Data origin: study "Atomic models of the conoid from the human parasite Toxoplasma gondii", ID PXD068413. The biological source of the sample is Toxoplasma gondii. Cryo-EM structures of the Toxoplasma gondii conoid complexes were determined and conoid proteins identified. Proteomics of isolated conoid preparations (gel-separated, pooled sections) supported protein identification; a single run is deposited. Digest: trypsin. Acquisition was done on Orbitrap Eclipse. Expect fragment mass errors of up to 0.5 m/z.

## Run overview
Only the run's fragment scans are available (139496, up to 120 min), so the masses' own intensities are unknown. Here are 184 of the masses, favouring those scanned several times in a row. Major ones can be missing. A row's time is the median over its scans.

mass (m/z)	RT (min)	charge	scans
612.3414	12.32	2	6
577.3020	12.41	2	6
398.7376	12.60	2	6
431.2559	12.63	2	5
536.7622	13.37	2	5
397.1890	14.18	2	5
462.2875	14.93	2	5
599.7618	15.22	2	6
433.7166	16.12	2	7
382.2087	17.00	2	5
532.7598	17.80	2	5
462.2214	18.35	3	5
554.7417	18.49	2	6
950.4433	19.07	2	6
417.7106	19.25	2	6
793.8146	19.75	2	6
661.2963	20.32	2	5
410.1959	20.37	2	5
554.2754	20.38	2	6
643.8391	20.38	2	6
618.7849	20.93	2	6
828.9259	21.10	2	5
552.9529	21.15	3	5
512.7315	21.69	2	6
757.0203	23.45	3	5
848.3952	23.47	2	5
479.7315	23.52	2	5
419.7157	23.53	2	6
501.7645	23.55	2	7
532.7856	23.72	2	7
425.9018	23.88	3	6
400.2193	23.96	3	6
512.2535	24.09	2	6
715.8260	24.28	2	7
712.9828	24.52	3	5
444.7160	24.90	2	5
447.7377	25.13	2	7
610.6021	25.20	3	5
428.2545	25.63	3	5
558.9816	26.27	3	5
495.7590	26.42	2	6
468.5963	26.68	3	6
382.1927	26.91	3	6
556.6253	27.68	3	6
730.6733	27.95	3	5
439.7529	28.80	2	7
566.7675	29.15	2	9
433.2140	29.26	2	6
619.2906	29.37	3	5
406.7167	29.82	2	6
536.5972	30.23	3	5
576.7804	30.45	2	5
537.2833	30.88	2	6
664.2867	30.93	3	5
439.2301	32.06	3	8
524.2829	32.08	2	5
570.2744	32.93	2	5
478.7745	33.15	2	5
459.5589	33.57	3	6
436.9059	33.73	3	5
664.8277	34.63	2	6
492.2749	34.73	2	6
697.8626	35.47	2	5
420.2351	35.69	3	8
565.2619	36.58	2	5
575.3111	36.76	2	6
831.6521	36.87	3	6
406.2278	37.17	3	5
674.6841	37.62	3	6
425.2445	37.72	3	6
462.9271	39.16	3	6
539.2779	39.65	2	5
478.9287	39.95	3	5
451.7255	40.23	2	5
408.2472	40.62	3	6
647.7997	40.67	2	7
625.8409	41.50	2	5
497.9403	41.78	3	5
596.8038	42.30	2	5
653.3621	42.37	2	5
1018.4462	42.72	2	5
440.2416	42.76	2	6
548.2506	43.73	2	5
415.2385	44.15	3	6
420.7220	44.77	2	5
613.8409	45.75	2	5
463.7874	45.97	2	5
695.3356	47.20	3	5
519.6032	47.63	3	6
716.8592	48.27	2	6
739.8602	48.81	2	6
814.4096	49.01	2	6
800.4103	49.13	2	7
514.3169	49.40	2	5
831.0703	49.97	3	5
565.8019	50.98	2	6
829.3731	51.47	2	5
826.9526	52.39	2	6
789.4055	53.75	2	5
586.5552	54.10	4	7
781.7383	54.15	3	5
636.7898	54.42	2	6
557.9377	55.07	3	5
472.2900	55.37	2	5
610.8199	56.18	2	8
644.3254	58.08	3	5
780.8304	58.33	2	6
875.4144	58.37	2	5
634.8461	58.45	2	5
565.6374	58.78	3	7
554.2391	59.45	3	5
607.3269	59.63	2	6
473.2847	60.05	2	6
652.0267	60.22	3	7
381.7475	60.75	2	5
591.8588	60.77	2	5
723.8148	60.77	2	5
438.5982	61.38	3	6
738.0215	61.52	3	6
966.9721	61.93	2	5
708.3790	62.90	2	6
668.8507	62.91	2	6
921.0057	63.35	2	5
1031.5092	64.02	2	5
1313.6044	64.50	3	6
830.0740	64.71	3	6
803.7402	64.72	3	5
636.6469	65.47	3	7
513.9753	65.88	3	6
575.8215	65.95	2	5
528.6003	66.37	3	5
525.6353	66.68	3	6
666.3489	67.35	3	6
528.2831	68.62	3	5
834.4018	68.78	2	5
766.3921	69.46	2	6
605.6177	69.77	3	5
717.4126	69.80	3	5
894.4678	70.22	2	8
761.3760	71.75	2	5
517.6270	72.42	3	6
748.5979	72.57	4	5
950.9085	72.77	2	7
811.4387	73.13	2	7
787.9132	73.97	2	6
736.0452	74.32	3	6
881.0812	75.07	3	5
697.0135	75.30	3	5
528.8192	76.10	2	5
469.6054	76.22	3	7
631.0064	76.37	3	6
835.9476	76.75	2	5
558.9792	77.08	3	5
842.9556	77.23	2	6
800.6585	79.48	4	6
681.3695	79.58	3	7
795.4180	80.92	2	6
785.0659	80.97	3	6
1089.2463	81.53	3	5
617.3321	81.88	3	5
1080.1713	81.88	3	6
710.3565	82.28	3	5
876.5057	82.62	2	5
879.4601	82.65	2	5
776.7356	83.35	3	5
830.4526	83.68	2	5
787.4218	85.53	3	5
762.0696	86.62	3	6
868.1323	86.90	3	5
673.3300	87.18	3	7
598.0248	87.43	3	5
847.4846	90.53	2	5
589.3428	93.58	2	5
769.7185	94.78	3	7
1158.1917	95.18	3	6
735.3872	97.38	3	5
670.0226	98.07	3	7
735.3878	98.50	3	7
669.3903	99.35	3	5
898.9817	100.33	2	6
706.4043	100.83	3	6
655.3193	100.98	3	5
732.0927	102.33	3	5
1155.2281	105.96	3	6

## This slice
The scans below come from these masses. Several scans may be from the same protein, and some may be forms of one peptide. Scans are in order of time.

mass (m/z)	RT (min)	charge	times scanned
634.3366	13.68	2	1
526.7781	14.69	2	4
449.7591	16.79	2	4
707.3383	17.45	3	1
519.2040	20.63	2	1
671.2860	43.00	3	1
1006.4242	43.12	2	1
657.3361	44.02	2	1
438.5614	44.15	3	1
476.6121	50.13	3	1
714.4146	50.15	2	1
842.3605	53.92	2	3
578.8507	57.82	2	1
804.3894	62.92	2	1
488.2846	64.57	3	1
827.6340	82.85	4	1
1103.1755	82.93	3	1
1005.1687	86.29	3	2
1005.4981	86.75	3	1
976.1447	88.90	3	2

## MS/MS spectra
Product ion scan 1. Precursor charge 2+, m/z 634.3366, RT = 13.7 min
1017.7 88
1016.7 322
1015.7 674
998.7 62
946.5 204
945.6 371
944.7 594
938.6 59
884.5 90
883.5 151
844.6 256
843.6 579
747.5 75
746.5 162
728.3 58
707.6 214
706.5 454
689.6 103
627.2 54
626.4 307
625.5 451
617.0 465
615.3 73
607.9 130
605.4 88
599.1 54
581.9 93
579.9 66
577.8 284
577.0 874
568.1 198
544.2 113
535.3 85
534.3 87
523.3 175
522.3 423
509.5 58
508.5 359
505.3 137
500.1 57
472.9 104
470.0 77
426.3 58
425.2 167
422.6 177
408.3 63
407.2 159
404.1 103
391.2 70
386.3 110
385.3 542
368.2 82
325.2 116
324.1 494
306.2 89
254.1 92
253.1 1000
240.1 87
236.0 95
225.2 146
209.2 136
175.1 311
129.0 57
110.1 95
Assignment: DHATHALHPIR [very strong, 99%]
Protein: B-box zinc finger domain-containing protein (TGRH88_003240, A0A7J6KDK9)
Identified fragments: {"175.1": "y1", "385.3": "y3", "522.3": "y4", "706.5": "y6", "843.6": "y7", "944.7": "y8", "472.9": "y8(2+)", "1015.7": "y9", "508.5": "y9(2+)", "577.0": "y10(2+)", "253.1": "b2", "324.1": "b3", "425.2": "b4", "746.5": "b7", "883.5": "b8", "368.2": "y3-17", "505.3": "y4-17", "998.7": "y9-17", "306.2": "b3-18", "407.2": "b4-18", "544.2": "b5-18", "615.3": "b6-18", "728.3": "b7-18", "225.2": "a2", "534.3": "a5", "605.4": "a6", "625.5": "prec-18(2+)", "110.1": "imm H", "386.3": "y3+i", "426.3": "b4+i", "523.3": "y4+i", "707.6": "y6+i", "747.5": "b7+i", "844.6": "y7+i", "884.5": "b8+i", "945.6": "y8+i", "1016.7": "y9+i"}

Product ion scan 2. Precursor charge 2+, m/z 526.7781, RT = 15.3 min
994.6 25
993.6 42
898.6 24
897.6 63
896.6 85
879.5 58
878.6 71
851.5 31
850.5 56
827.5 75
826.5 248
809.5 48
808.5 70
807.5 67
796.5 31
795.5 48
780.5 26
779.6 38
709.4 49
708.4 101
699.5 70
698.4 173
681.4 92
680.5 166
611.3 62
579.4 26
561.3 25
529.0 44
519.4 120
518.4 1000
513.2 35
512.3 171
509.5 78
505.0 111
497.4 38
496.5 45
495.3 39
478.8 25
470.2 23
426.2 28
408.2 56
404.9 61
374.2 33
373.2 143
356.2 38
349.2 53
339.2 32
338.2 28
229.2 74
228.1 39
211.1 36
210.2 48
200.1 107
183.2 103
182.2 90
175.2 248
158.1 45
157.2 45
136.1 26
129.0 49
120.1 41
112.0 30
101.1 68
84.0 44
Assignment: RTDTSFVAR [very strong, 99%]
Protein: B-box zinc finger domain-containing protein (TGRH88_003240, A0A7J6KDK9)
Identified fragments: {"175.2": "y1", "579.4": "y5", "680.5": "y6", "795.5": "y7", "896.6": "y8", "373.2": "b3", "561.3": "b5", "708.4": "b6", "807.5": "b7", "157.2": "y1-18", "158.1": "y1-17", "229.2": "y2-17", "356.2": "b3-17", "850.5": "a8", "120.1": "imm F", "374.2": "b3+i", "681.4": "y6+i", "709.4": "b6+i", "796.5": "y7+i"}

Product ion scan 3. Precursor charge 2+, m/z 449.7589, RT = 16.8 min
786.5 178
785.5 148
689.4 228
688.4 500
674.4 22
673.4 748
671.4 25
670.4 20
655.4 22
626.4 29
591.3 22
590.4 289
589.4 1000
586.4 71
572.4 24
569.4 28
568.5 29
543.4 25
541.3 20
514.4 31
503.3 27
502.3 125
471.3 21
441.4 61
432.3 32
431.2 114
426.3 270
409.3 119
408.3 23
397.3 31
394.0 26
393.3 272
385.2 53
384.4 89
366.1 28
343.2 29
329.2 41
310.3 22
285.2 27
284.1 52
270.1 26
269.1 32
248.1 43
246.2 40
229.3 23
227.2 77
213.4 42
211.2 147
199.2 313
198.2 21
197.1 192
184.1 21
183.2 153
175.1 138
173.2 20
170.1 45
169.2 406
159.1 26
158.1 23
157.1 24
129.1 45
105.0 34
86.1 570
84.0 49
Assignment: LPVSAGQAR [very strong, 99%]
Protein: B-box zinc finger domain-containing protein (TGRH88_003240, A0A7J6KDK9)
Identified fragments: {"175.1": "y1", "246.2": "y2", "431.2": "y4", "502.3": "y5", "589.4": "y6", "688.4": "y7", "785.5": "y8", "393.3": "y8(2+)", "211.2": "b2", "310.3": "b3", "397.3": "b4", "157.1": "y1-18", "572.4": "y6-17", "670.4": "y7-18", "671.4": "y7-17", "384.4": "y8-18(2+)", "183.2": "a2", "432.3": "y4+i", "503.3": "y5+i", "590.4": "y6+i", "689.4": "y7+i"}

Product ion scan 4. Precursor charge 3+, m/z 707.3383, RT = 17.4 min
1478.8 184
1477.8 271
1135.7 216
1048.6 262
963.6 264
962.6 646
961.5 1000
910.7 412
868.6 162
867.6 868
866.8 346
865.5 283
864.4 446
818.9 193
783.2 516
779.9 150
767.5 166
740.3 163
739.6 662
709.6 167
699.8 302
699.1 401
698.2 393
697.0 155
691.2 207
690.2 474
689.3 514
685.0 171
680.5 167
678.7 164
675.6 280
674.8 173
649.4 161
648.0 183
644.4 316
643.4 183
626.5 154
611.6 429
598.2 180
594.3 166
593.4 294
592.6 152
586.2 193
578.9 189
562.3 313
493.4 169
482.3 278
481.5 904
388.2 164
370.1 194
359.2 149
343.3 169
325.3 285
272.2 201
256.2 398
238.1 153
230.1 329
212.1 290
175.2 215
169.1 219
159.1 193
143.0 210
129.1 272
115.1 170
Assignment: AASASPASPASSSSPPSSPHSPR [very strong, 99%]
Protein: B-box zinc finger domain-containing protein (TGRH88_003240, A0A7J6KDK9)
Identified fragments: {"175.2": "y1", "272.2": "y2", "359.2": "y3", "593.4": "y5", "680.5": "y6", "767.5": "y7", "864.4": "y8", "961.5": "y9", "481.5": "y9(2+)", "1048.6": "y10", "1135.7": "y11", "611.6": "y12(2+)", "1477.8": "y15", "739.6": "y15(2+)", "783.2": "y16(2+)", "818.9": "y17(2+)", "866.8": "y18(2+)", "910.7": "y19(2+)", "143.0": "b2", "230.1": "b3", "388.2": "b5", "643.4": "b8", "740.3": "b9", "212.1": "b3-18", "370.1": "b5-18", "115.1": "a2", "493.4": "b12(2+) or y15(3+)", "865.5": "y8+i", "962.6": "y9+i", "1478.8": "y15+i"}

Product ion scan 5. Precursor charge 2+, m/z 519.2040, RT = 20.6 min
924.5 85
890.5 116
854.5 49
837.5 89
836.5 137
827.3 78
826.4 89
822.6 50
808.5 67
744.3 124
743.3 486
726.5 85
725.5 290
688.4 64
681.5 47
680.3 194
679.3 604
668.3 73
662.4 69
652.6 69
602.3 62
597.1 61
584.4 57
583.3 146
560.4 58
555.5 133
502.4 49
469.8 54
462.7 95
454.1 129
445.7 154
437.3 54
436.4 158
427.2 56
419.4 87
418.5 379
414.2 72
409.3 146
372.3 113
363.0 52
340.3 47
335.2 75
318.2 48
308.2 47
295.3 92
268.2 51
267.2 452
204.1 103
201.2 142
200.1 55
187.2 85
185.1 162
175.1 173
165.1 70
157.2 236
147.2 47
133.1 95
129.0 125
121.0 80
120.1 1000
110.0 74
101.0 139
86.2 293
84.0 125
Assignment: FFC[+57.0215]M[+15.9949]TC[+57.0215]R [very strong, 99%]
Protein: B-box zinc finger domain-containing protein (TGRH88_003240, A0A7J6KDK9)
Identified fragments: {"175.1": "y1", "335.2": "y2", "436.4": "y3", "583.3": "y4", "743.3": "y5", "372.3": "y5(2+)", "890.5": "y6", "445.7": "y6(2+)", "295.3": "b2", "602.3": "b4", "157.2": "y1-18", "318.2": "y2-17", "267.2": "a2", "427.2": "a3", "744.3": "y5+i"}

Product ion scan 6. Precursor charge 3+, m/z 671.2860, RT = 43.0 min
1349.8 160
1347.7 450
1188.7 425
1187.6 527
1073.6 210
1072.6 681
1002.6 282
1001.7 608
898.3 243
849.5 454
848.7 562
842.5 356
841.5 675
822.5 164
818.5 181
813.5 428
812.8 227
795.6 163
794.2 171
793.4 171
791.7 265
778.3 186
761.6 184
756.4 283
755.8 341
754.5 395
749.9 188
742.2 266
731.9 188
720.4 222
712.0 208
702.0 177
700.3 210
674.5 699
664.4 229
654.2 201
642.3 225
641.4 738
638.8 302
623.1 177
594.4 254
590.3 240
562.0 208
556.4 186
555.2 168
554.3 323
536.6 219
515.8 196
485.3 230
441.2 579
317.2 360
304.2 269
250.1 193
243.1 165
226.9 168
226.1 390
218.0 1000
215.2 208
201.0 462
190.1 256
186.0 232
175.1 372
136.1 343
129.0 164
Assignment: GC[+57.0215]VANYC[+57.0215]DAC[+57.0215]SLSLHER [very strong, 99%]
Protein: B-box zinc finger domain-containing protein (TGRH88_003240, A0A7J6KDK9)
Identified fragments: {"175.1": "y1", "304.2": "y2", "441.2": "y3", "554.3": "y4", "641.4": "y5", "754.5": "y6", "841.5": "y7", "1001.7": "y8", "1072.6": "y9", "1187.6": "y10", "594.4": "y10(2+)", "1347.7": "y11", "674.5": "y11(2+)", "755.8": "y12(2+)", "812.8": "y13(2+)", "848.7": "y14(2+)", "898.3": "y15(2+)", "218.0": "b2", "317.2": "b3", "485.3": "b5-17", "190.1": "a2", "136.1": "imm Y", "642.3": "y5+i", "842.5": "y7+i", "1002.6": "y8+i", "1073.6": "y9+i", "1188.7": "y10+i"}

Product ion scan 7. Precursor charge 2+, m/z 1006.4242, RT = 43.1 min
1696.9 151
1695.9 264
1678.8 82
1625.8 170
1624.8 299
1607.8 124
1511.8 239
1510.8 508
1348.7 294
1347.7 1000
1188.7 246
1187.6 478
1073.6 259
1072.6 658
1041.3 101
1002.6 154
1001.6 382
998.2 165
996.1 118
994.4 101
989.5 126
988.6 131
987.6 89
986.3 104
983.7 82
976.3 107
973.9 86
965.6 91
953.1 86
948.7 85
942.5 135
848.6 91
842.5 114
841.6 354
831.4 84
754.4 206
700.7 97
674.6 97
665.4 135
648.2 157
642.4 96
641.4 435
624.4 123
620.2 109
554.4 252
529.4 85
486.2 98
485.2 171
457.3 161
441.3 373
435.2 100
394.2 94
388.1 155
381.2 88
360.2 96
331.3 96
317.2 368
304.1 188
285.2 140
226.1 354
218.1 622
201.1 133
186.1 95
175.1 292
Same neutral mass as scan 6, in a different charge state and at about the same time. Shared peaks include scan 6's y6, y7, y8, y9, y10, y11, y11(2+) and y14(2+).
Assignment: GC[+57.0215]VANYC[+57.0215]DAC[+57.0215]SLSLHER [very strong, 99%]
Protein: B-box zinc finger domain-containing protein (TGRH88_003240, A0A7J6KDK9)
Identified fragments: {"175.1": "y1", "304.1": "y2", "441.3": "y3", "554.4": "y4", "641.4": "y5", "754.4": "y6", "841.6": "y7", "1001.6": "y8", "1072.6": "y9", "1187.6": "y10", "1347.7": "y11", "674.6": "y11(2+)", "1510.8": "y12", "1624.8": "y13", "1695.9": "y14", "848.6": "y14(2+)", "218.1": "b2", "317.2": "b3", "388.1": "b4", "665.4": "b6", "624.4": "y5-17", "1607.8": "y13-17", "1678.8": "y14-17", "201.1": "b2-17", "485.2": "b5-17", "648.2": "b6-17", "994.4": "b9-17", "360.2": "a4", "642.4": "y5+i", "842.5": "y7+i", "1002.6": "y8+i", "1073.6": "y9+i", "1188.7": "y10+i", "1348.7": "y11+i", "1511.8": "y12+i", "1625.8": "y13+i", "1696.9": "y14+i"}

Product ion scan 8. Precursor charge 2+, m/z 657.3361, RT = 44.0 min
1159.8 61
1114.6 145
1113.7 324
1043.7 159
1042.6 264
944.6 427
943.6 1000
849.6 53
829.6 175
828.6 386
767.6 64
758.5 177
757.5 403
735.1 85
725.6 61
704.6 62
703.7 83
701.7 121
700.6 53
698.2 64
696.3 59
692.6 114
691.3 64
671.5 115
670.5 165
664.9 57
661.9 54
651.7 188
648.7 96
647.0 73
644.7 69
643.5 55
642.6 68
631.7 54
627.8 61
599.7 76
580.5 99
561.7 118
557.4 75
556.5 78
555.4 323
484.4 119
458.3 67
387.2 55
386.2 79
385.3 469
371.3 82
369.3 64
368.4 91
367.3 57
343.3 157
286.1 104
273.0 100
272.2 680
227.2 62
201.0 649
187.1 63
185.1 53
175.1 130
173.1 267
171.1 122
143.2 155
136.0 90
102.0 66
Assignment: AEAVDASDAVPLR [very strong, 99%]
Protein: B-box zinc finger domain-containing protein (TGRH88_003240, A0A7J6KDK9)
Identified fragments: {"175.1": "y1", "385.3": "y3", "484.4": "y4", "555.4": "y5", "670.5": "y6", "757.5": "y7", "828.6": "y8", "943.6": "y9", "1042.6": "y10", "1113.7": "y11", "201.0": "b2", "272.2": "b3", "371.3": "b4", "367.3": "y3-18", "368.4": "y3-17", "173.1": "a2", "343.3": "a4", "458.3": "a5", "648.7": "prec-18(2+)", "386.2": "y3+i", "556.5": "y5+i", "758.5": "y7+i", "829.6": "y8+i", "944.6": "y9+i", "1043.7": "y10+i", "1114.6": "y11+i"}

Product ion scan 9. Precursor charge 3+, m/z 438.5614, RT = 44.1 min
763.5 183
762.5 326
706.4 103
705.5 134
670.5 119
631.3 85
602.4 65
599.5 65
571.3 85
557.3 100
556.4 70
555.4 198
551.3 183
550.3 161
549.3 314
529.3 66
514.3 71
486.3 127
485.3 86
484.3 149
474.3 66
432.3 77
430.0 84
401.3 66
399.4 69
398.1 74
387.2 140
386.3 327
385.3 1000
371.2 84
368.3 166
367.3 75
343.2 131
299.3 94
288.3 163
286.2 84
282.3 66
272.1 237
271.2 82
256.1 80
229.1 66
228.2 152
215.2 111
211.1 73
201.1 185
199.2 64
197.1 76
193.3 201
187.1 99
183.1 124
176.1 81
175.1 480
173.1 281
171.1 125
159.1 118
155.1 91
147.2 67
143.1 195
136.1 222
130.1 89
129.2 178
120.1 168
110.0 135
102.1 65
The same neutral mass as scan 8, in a different charge state and at about the same time. The peaks in common include scan 8's b2, b3, b4, y1, y3, y4, y5 and y6.
Assignment: AEAVDASDAVPLR [very strong, 99%]
Protein: B-box zinc finger domain-containing protein (TGRH88_003240, A0A7J6KDK9)
Identified fragments: {"175.1": "y1", "288.3": "y2", "385.3": "y3", "193.3": "y3(2+)", "484.3": "y4", "555.4": "y5", "670.5": "y6", "201.1": "b2", "272.1": "b3", "371.2": "b4", "486.3": "b5", "271.2": "y2-17", "367.3": "y3-18", "368.3": "y3-17", "173.1": "a2", "343.2": "a4", "557.3": "b6 or y11(2+)", "386.3": "y3+i", "556.4": "y5+i"}

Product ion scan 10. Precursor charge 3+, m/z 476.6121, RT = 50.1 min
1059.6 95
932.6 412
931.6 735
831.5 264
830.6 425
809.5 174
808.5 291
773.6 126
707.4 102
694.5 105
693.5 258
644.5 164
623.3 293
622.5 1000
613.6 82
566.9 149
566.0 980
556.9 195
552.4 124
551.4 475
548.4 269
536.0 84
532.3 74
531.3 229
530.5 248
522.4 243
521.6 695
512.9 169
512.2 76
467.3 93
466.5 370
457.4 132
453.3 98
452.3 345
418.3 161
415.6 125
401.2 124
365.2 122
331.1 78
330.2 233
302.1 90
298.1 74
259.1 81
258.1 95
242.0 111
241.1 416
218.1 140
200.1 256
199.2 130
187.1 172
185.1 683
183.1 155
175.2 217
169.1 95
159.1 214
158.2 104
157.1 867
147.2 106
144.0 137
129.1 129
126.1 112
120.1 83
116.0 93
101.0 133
Assignment: ALIAQTGELLKDR [very strong, 99%]
Protein: B-box zinc finger domain-containing protein (TGRH88_003240, A0A7J6KDK9)
Identified fragments: {"175.2": "y1", "418.3": "y3", "531.3": "y4", "644.5": "y5", "773.6": "y6", "830.6": "y7", "931.6": "y8", "466.5": "y8(2+)", "1059.6": "y9", "530.5": "y9(2+)", "566.0": "y10(2+)", "622.5": "y11(2+)", "185.1": "b2", "298.1": "b3", "613.6": "y11-18(2+)", "157.1": "a2 or y1-18", "415.6": "y11(3+) or y7(2+)", "532.3": "y4+i", "831.5": "y7+i", "932.6": "y8+i"}

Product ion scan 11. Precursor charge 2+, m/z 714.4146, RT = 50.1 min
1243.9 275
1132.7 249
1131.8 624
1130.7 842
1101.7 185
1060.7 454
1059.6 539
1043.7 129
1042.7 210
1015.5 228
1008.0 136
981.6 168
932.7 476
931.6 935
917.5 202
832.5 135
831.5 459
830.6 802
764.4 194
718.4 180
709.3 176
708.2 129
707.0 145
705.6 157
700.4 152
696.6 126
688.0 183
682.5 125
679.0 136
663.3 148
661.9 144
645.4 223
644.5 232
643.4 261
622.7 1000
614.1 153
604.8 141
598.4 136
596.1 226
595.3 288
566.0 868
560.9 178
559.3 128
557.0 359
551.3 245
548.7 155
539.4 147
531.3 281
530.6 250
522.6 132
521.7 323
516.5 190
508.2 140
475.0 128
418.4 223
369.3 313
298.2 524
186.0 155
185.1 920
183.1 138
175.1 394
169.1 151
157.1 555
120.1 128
The same neutral mass as scan 10, at another charge and at about the same time. Recurring here: scan 10's y4, y5, y7, y8, y9, y9(2+), y10(2+) and y11(2+).
Assignment: ALIAQTGELLKDR [very strong, 99%]
Protein: B-box zinc finger domain-containing protein (TGRH88_003240, A0A7J6KDK9)
Identified fragments: {"175.1": "y1", "418.4": "y3", "531.3": "y4", "644.5": "y5", "830.6": "y7", "931.6": "y8", "1059.6": "y9", "530.6": "y9(2+)", "1130.7": "y10", "566.0": "y10(2+)", "1243.9": "y11", "622.7": "y11(2+)", "679.0": "y12(2+)", "185.1": "b2", "298.2": "b3", "369.3": "b4", "598.4": "b6", "1042.7": "y9-17", "157.1": "a2 or y1-18", "705.6": "prec-18(2+)", "831.5": "y7+i", "932.7": "y8+i", "1043.7": "y9-17+i", "1060.7": "y9+i", "1131.8": "y10+i"}

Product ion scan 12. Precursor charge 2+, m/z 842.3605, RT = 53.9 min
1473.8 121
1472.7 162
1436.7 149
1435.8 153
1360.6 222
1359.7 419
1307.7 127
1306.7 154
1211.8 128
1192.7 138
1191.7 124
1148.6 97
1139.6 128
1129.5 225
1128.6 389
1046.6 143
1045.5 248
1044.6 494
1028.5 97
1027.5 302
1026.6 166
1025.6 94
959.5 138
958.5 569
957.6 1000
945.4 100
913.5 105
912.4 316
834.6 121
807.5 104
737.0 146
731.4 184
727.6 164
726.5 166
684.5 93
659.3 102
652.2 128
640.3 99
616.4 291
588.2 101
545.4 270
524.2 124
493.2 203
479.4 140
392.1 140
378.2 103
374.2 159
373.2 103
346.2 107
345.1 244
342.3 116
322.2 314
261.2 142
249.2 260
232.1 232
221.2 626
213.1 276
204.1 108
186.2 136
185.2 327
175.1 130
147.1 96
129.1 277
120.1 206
Assignment: TFEDFSPEDAGPSER [very strong, 99%]
Protein: B-box zinc finger domain-containing protein (TGRH88_003240, A0A7J6KDK9)
Identified fragments: {"175.1": "y1", "545.4": "y5", "616.4": "y6", "731.4": "y7", "957.6": "y9", "479.4": "y9(2+)", "1044.6": "y10", "1191.7": "y11", "1306.7": "y12", "1435.8": "y13", "249.2": "b2", "378.2": "b3", "493.2": "b4", "640.3": "b5", "1139.6": "b10", "374.2": "y3-17", "1027.5": "y10-17", "221.2": "a2", "120.1": "imm F", "958.5": "y9+i", "1028.5": "y10-17+i", "1045.5": "y10+i", "1307.7": "y12+i", "1436.7": "y13+i"}

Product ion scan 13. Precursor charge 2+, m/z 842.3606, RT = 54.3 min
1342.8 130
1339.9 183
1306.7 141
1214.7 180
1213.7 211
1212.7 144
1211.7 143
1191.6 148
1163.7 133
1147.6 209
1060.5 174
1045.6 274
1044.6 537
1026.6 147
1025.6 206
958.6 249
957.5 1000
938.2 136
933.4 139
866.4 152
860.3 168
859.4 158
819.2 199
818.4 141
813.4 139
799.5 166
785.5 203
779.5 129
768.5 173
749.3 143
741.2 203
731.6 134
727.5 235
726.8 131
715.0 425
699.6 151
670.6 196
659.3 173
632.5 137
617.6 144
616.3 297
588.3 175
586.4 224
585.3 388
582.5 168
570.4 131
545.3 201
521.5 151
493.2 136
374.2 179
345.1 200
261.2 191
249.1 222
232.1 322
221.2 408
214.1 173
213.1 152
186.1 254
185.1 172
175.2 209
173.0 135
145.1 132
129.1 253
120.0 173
Same precursor as scan 12 and at about the same time. The peaks in common include scan 12's b4, y1, y5, y6, y9, y10, y11 and y12.
Assignment: TFEDFSPEDAGPSER [very strong, 99%]
Protein: B-box zinc finger domain-containing protein (TGRH88_003240, A0A7J6KDK9)
Identified fragments: {"175.2": "y1", "545.3": "y5", "616.3": "y6", "860.3": "y8", "957.5": "y9", "1044.6": "y10", "1191.6": "y11", "1306.7": "y12", "249.1": "b2", "493.2": "b4", "374.2": "y3-17", "221.2": "a2", "120.0": "imm F", "958.6": "y9+i", "1045.6": "y10+i"}

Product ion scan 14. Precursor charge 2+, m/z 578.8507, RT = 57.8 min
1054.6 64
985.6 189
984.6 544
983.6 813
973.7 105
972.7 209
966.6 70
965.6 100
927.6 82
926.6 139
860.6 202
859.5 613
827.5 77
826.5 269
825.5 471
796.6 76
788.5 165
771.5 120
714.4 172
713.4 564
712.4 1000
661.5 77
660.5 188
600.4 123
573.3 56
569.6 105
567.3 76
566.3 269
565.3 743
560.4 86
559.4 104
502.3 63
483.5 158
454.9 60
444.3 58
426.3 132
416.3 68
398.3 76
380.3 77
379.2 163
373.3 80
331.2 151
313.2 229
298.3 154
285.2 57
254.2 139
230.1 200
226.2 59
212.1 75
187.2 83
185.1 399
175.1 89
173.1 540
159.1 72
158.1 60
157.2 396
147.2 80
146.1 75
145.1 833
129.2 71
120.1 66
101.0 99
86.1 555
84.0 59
Against scan 10, this peptide measures about 271.13 Da lighter. Shared peaks include scan 10's b2 and b3. Moved by the same mass: that scan's y3 to 147.2 (y1 here), y5 to 373.3 (y3 here), y6 to 502.3 (y4 here), y7 to 559.4 (y5 here), y8 to 660.5 (y6 here).
Assignment: ALIAQTGELLK [very strong, 99%]
Protein: B-box zinc finger domain-containing protein (TGRH88_003240, A0A7J6KDK9)
Identified fragments: {"147.2": "y1", "373.3": "y3", "502.3": "y4", "559.4": "y5", "660.5": "y6", "788.5": "y7", "859.5": "y8", "972.7": "y9", "185.1": "b2", "298.3": "b3", "129.2": "y1-18", "771.5": "y7-17", "157.2": "a2", "86.1": "imm L/I", "661.5": "y6+i", "860.6": "y8+i", "973.7": "y9+i"}

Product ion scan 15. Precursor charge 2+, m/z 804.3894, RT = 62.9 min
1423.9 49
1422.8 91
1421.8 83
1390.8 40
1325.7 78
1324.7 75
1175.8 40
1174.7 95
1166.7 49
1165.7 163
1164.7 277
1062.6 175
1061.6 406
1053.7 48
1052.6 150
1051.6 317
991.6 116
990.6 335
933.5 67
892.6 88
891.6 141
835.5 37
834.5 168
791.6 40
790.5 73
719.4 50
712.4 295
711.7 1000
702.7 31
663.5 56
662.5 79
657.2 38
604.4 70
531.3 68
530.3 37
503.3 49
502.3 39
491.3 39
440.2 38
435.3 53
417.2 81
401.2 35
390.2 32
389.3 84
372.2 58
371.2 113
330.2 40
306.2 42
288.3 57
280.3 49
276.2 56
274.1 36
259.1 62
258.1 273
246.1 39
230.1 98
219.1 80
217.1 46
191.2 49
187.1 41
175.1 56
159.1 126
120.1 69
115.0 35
Assignment: SVPC[+57.0215]LC[+57.0215]TQC[+57.0215]ILTR [very strong, 99%]
Protein: B-box zinc finger domain-containing protein (TGRH88_003240, A0A7J6KDK9)
Identified fragments: {"175.1": "y1", "276.2": "y2", "389.3": "y3", "502.3": "y4", "662.5": "y5", "790.5": "y6", "891.6": "y7", "1051.6": "y8", "1164.7": "y9", "1324.7": "y10", "1421.8": "y11", "711.7": "y11(2+)", "187.1": "b2", "159.1": "a2", "390.2": "y3+i", "791.6": "y6+i", "892.6": "y7+i", "1052.6": "y8+i", "1165.7": "y9+i", "1422.8": "y11+i"}

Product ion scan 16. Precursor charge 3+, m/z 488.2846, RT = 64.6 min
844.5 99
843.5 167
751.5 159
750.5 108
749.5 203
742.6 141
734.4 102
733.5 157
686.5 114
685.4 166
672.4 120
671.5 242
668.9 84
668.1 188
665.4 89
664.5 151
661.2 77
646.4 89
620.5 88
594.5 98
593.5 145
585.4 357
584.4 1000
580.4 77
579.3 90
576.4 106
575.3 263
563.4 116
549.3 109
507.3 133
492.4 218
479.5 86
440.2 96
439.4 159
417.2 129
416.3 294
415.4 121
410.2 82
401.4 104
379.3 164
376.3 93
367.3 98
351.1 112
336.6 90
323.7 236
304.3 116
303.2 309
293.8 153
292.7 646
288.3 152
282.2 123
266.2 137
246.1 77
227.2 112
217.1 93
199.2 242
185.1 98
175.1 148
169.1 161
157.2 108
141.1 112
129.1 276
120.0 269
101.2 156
Assignment: GAPPALLTASPALGAR [very strong, 99%]
Protein: B-box zinc finger domain-containing protein (TGRH88_003240, A0A7J6KDK9)
Identified fragments: {"175.1": "y1", "246.1": "y2", "303.2": "y3", "416.3": "y4", "584.4": "y6", "292.7": "y6(2+)", "671.5": "y7", "843.5": "y9", "668.1": "y14(2+)", "129.1": "b2", "507.3": "b6", "157.2": "y1-18", "585.4": "y6+i", "672.4": "y7+i", "844.5": "y9+i"}

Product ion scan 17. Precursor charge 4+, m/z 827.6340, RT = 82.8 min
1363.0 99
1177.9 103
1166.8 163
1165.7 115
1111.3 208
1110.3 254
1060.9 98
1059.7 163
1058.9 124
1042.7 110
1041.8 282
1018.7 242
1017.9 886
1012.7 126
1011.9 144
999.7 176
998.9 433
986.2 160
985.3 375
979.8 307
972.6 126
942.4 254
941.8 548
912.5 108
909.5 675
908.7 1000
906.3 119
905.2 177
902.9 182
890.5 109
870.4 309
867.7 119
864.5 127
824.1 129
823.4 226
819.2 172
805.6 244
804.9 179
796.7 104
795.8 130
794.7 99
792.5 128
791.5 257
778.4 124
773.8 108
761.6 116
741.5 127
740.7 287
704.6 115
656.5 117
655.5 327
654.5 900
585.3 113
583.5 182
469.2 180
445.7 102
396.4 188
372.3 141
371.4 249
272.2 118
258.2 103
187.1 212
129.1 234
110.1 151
Assignment: AGEGGNVDEFLHLC[+57.0215]SISNLEC[+57.0215]DVHPGEPVR [very strong, 99%]
Protein: B-box zinc finger domain-containing protein (TGRH88_003240, A0A7J6KDK9)
Identified fragments: {"371.4": "y3", "654.5": "y6", "791.5": "y7", "396.4": "y7(2+)", "890.5": "y8", "1165.7": "y10", "583.5": "y10(2+)", "704.6": "y12(2+)", "761.6": "y13(2+)", "905.2": "y16(2+)", "985.3": "y17(2+)", "1041.8": "y18(2+)", "1110.3": "y19(2+)", "740.7": "y19(3+)", "1166.8": "y20(2+)", "778.4": "y20(3+)", "870.4": "y22(3+)", "908.7": "y23(3+)", "941.8": "y24(3+)", "1017.9": "y27(3+)", "129.1": "b2", "258.2": "b3", "585.3": "b7", "469.2": "b6-17", "979.8": "y25(3+) or b27(3+)", "998.9": "y26(3+) or b19-18(2+)", "823.4": "prec-18(4+)", "110.1": "imm H", "655.5": "y6+i", "792.5": "y7+i"}

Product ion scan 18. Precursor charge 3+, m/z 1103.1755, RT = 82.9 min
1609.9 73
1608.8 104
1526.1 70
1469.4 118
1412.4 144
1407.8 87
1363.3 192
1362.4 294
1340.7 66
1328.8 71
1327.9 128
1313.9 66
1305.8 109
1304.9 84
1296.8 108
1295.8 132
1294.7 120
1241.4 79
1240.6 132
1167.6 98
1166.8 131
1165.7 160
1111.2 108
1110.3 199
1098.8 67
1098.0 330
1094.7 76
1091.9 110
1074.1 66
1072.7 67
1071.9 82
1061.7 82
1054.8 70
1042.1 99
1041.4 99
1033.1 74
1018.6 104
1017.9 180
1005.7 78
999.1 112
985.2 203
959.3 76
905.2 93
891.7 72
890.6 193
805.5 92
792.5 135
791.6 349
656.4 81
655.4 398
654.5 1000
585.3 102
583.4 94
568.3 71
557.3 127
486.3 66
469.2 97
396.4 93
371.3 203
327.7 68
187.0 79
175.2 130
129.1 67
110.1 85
The same neutral mass as scan 17, at another charge and at about the same time. Recurring here: that scan's y7(2+), y8, y10, y10(2+), y16(2+), y17(2+), y19(2+) and y27(3+).
Assignment: AGEGGNVDEFLHLC[+57.0215]SISNLEC[+57.0215]DVHPGEPVR [very strong, 99%]
Protein: B-box zinc finger domain-containing protein (TGRH88_003240, A0A7J6KDK9)
Identified fragments: {"175.2": "y1", "371.3": "y3", "654.5": "y6", "327.7": "y6(2+)", "791.6": "y7", "396.4": "y7(2+)", "890.6": "y8", "1005.7": "y9", "1165.7": "y10", "583.4": "y10(2+)", "1294.7": "y11", "1407.8": "y12", "1608.8": "y14", "905.2": "y16(2+)", "985.2": "y17(2+)", "1110.3": "y19(2+)", "1240.6": "y21(2+)", "1304.9": "y22(2+)", "1362.4": "y23(2+)", "1526.1": "y27(2+)", "1017.9": "y27(3+)", "129.1": "b2", "486.3": "b6", "585.3": "b7", "1071.9": "b20(2+)", "1327.9": "b24(2+)", "1469.4": "b27(2+)", "1295.8": "y22-18(2+)", "469.2": "b6-17", "568.3": "b7-17", "557.3": "y5 or a7", "110.1": "imm H", "655.4": "y6+i", "792.5": "y7+i", "891.7": "y8+i"}

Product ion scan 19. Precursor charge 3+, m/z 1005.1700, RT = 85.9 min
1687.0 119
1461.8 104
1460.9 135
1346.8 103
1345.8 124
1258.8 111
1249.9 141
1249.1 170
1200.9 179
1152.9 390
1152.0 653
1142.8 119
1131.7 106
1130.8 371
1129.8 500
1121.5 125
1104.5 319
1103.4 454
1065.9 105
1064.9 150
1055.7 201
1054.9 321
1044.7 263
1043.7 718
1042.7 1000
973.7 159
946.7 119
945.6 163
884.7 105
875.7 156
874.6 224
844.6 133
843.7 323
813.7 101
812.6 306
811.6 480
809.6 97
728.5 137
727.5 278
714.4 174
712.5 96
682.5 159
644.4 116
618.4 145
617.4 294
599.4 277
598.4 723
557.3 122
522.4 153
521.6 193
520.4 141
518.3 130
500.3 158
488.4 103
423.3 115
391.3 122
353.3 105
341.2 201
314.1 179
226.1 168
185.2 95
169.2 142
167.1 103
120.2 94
Assignment: VSPSFPPPPPPVEPQDSESPAFEPAALAR [very strong, 99%]
Protein: B-box zinc finger domain-containing protein (TGRH88_003240, A0A7J6KDK9)
Identified fragments: {"598.4": "y6", "727.5": "y7", "874.6": "y8", "945.6": "y9", "1042.7": "y10", "1129.8": "y11", "1258.8": "y12", "1345.8": "y13", "1460.9": "y14", "843.7": "y16(2+)", "1054.9": "y20(2+)", "1103.4": "y21(2+)", "1152.0": "y22(2+)", "518.3": "b5", "712.5": "b7", "809.6": "b8", "1142.8": "y22-18(2+)", "169.2": "b2-18", "353.3": "b4-18", "500.3": "b5-18", "120.2": "imm F", "599.4": "y6+i", "728.5": "y7+i", "875.7": "y8+i", "946.7": "y9+i", "1043.7": "y10+i", "1130.8": "y11+i", "1346.8": "y13+i", "1461.8": "y14+i"}

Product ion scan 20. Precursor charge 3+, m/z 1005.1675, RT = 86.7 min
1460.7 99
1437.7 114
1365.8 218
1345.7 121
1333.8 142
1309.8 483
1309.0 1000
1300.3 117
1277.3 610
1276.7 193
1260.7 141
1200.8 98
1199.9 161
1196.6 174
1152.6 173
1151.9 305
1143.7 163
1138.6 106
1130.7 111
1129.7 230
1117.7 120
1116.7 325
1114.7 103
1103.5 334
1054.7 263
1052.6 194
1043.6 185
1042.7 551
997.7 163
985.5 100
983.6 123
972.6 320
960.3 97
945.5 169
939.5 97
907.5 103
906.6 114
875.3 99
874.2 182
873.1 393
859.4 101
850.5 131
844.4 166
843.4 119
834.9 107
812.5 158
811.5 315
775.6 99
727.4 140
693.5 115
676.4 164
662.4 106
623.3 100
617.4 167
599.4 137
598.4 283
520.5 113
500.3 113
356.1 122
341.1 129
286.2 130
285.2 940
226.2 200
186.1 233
Same precursor as scan 19. Recurring here: scan 19's y10, y11, y13, y14, y16(2+), y20(2+), y21(2+) and y22(2+).
Assignment: VSPSFPPPPPPVEPQDSESPAFEPAALAR [very strong, 99%]
Protein: B-box zinc finger domain-containing protein (TGRH88_003240, A0A7J6KDK9)
Identified fragments: {"598.4": "y6", "727.4": "y7", "945.5": "y9", "1042.7": "y10", "1129.7": "y11", "1345.7": "y13", "1460.7": "y14", "843.4": "y16(2+)", "1054.7": "y20(2+)", "1103.5": "y21(2+)", "1151.9": "y22(2+)", "1365.8": "y26(2+)", "906.6": "b9", "500.3": "b5-18", "985.5": "b10-18", "599.4": "y6+i", "1043.6": "y10+i", "1130.7": "y11+i"}

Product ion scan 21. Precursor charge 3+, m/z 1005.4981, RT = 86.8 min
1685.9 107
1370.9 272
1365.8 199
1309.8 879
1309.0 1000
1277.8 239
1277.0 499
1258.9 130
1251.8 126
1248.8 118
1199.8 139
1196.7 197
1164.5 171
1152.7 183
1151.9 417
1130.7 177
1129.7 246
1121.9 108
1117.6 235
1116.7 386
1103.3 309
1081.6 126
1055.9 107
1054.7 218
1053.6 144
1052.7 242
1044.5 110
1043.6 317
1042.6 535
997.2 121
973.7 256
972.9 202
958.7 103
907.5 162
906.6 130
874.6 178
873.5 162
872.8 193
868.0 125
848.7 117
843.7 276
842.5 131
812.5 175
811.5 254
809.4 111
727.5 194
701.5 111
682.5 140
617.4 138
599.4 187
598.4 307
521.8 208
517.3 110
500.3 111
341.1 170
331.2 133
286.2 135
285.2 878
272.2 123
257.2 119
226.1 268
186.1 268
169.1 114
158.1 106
Compared with scan 19, the neutral mass is about 0.98 Da heavier. Shared peaks include scan 19's y6, y7, y8, y10, y11, y12, y21(2+) and y22(2+).
Assignment: VSPSFPPPPPPVEPQ[+0.9840]DSESPAFEPAALAR [weak, 60%] or VSPSFPPPPPPVEPQDSESPAFEPAALAR picked at isotope +1 [very weak, 15%]
The extra dalton could be deamidation or an isotope peak.
Protein: B-box zinc finger domain-containing protein (TGRH88_003240, A0A7J6KDK9), if the peptide is right
Identified fragments for the first candidate: {"598.4": "y6", "727.5": "y7", "874.6": "y8", "1042.6": "y10", "521.8": "y10(2+)", "1129.7": "y11", "1258.9": "y12", "1103.3": "y21(2+)", "1151.9": "y22(2+)", "809.4": "b8", "906.6": "b9", "1199.8": "b12", "158.1": "y1-17", "169.1": "b2-18", "500.3": "b5-18", "1248.8": "b24-18(2+)", "1043.6": "y10+i", "1130.7": "y11+i"}

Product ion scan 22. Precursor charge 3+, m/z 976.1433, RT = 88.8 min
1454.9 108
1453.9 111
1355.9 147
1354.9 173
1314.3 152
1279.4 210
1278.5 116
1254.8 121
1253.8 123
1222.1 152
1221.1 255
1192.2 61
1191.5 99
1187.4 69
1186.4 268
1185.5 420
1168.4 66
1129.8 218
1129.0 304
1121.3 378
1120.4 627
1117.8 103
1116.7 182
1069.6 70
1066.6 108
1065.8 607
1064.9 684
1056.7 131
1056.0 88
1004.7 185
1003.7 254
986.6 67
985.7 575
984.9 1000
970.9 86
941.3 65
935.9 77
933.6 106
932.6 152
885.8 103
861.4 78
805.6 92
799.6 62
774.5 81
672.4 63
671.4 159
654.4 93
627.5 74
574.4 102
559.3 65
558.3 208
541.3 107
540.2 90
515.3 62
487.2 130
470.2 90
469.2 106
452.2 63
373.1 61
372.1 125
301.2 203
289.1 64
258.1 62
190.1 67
Assignment: DGQADALQC[+57.0215]PTC[+57.0215]GVVTHLAASTVATLGGR [very strong, 99%]
Protein: B-box zinc finger domain-containing protein (TGRH88_003240, A0A7J6KDK9)
Identified fragments: {"289.1": "y3", "574.4": "y6", "774.5": "y8", "861.4": "y9", "932.6": "y10", "1003.7": "y11", "1116.7": "y12", "1253.8": "y13", "627.5": "y13(2+)", "1354.9": "y14", "1453.9": "y15", "805.6": "y17(2+)", "885.8": "y18(2+)", "984.9": "y20(2+)", "1064.9": "y21(2+)", "1129.0": "y22(2+)", "1185.5": "y23(2+)", "1221.1": "y24(2+)", "1278.5": "y25(2+)", "301.2": "b3", "372.1": "b4", "487.2": "b5", "558.3": "b6", "671.4": "b7", "799.6": "b8", "469.2": "b5-18", "540.2": "b6-18", "541.3": "b6-17", "654.4": "b7-17", "559.3": "b6+i", "672.4": "b7+i", "933.6": "y10+i", "1004.7": "y11+i", "1117.8": "y12+i", "1254.8": "y13+i", "1355.9": "y14+i", "1454.9": "y15+i"}

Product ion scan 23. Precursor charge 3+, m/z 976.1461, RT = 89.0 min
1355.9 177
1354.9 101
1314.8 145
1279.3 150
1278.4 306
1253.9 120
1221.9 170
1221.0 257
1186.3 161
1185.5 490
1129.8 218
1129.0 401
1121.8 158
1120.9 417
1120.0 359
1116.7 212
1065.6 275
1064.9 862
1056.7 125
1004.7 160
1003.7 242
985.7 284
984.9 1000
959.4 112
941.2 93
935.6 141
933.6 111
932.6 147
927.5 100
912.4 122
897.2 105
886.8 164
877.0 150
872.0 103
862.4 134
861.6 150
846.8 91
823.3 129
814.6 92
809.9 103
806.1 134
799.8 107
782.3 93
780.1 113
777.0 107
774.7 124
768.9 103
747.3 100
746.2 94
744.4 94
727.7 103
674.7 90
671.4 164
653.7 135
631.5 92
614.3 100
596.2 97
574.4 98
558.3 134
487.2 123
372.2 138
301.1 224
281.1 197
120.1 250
The same precursor as scan 22 and at about the same time. The peaks in common include that scan's y13, y14, y20(2+), y21(2+), y22(2+), y23(2+), y24(2+) and y25(2+).
Assignment: DGQADALQC[+57.0215]PTC[+57.0215]GVVTHLAASTVATLGGR [very strong, 99%]
Protein: B-box zinc finger domain-containing protein (TGRH88_003240, A0A7J6KDK9)
Identified fragments: {"574.4": "y6", "774.7": "y8", "861.6": "y9", "932.6": "y10", "1003.7": "y11", "1116.7": "y12", "1253.9": "y13", "1354.9": "y14", "727.7": "y15(2+)", "777.0": "y16(2+)", "984.9": "y20(2+)", "1064.9": "y21(2+)", "1129.0": "y22(2+)", "1185.5": "y23(2+)", "1221.0": "y24(2+)", "1278.4": "y25(2+)", "301.1": "b3", "372.2": "b4", "487.2": "b5", "558.3": "b6", "671.4": "b7", "959.4": "b9", "782.3": "b8-17", "897.2": "b17-18(2+)", "933.6": "y10+i", "1004.7": "y11+i"}

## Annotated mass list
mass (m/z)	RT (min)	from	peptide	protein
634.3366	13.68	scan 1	DHATHALHPIR	B-box zinc finger domain-containing protein (A0A7J6KDK9)
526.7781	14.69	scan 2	RTDTSFVAR	B-box zinc finger domain-containing protein (A0A7J6KDK9)
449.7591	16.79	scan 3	LPVSAGQAR	B-box zinc finger domain-containing protein (A0A7J6KDK9)
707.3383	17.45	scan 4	AASASPASPASSSSPPSSPHSPR	B-box zinc finger domain-containing protein (A0A7J6KDK9)
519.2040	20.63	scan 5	FFC[+57.0215]M[+15.9949]TC[+57.0215]R	B-box zinc finger domain-containing protein (A0A7J6KDK9)
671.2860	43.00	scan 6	GC[+57.0215]VANYC[+57.0215]DAC[+57.0215]SLSLHER	B-box zinc finger domain-containing protein (A0A7J6KDK9)
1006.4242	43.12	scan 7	GC[+57.0215]VANYC[+57.0215]DAC[+57.0215]SLSLHER	B-box zinc finger domain-containing protein (A0A7J6KDK9)
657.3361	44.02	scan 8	AEAVDASDAVPLR	B-box zinc finger domain-containing protein (A0A7J6KDK9)
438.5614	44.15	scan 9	AEAVDASDAVPLR	B-box zinc finger domain-containing protein (A0A7J6KDK9)
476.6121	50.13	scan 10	ALIAQTGELLKDR	B-box zinc finger domain-containing protein (A0A7J6KDK9)
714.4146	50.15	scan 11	ALIAQTGELLKDR	B-box zinc finger domain-containing protein (A0A7J6KDK9)
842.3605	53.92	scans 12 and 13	TFEDFSPEDAGPSER	B-box zinc finger domain-containing protein (A0A7J6KDK9)
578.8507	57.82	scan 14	ALIAQTGELLK	B-box zinc finger domain-containing protein (A0A7J6KDK9)
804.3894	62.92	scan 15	SVPC[+57.0215]LC[+57.0215]TQC[+57.0215]ILTR	B-box zinc finger domain-containing protein (A0A7J6KDK9)
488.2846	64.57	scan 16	GAPPALLTASPALGAR	B-box zinc finger domain-containing protein (A0A7J6KDK9)
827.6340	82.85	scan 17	AGEGGNVDEFLHLC[+57.0215]SISNLEC[+57.0215]DVHPGEPVR	B-box zinc finger domain-containing protein (A0A7J6KDK9)
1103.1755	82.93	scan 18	AGEGGNVDEFLHLC[+57.0215]SISNLEC[+57.0215]DVHPGEPVR	B-box zinc finger domain-containing protein (A0A7J6KDK9)
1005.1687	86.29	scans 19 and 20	VSPSFPPPPPPVEPQDSESPAFEPAALAR	B-box zinc finger domain-containing protein (A0A7J6KDK9)
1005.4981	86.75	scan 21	VSPSFPPPPPPVEPQ[+0.9840]DSESPAFEPAALAR (uncertain)	B-box zinc finger domain-containing protein (A0A7J6KDK9), if the peptide is right
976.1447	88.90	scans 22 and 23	DGQADALQC[+57.0215]PTC[+57.0215]GVVTHLAASTVATLGGR	B-box zinc finger domain-containing protein (A0A7J6KDK9)

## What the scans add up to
- Scans 1, 2, 3, 4, 5, 6, 7, 8, 9, 10, 11, 12, 13, 14, 15, 16, 17, 18, 19, 20, 22 and 23: 15 peptides of B-box zinc finger domain-containing protein (TGRH88_003240, A0A7J6KDK9). These scans cover residues 48-117, 163-191, 237-253, 273-285, 308-338, 410-470 and 519-531 of its 751 residues. Scan 21 may belong here too.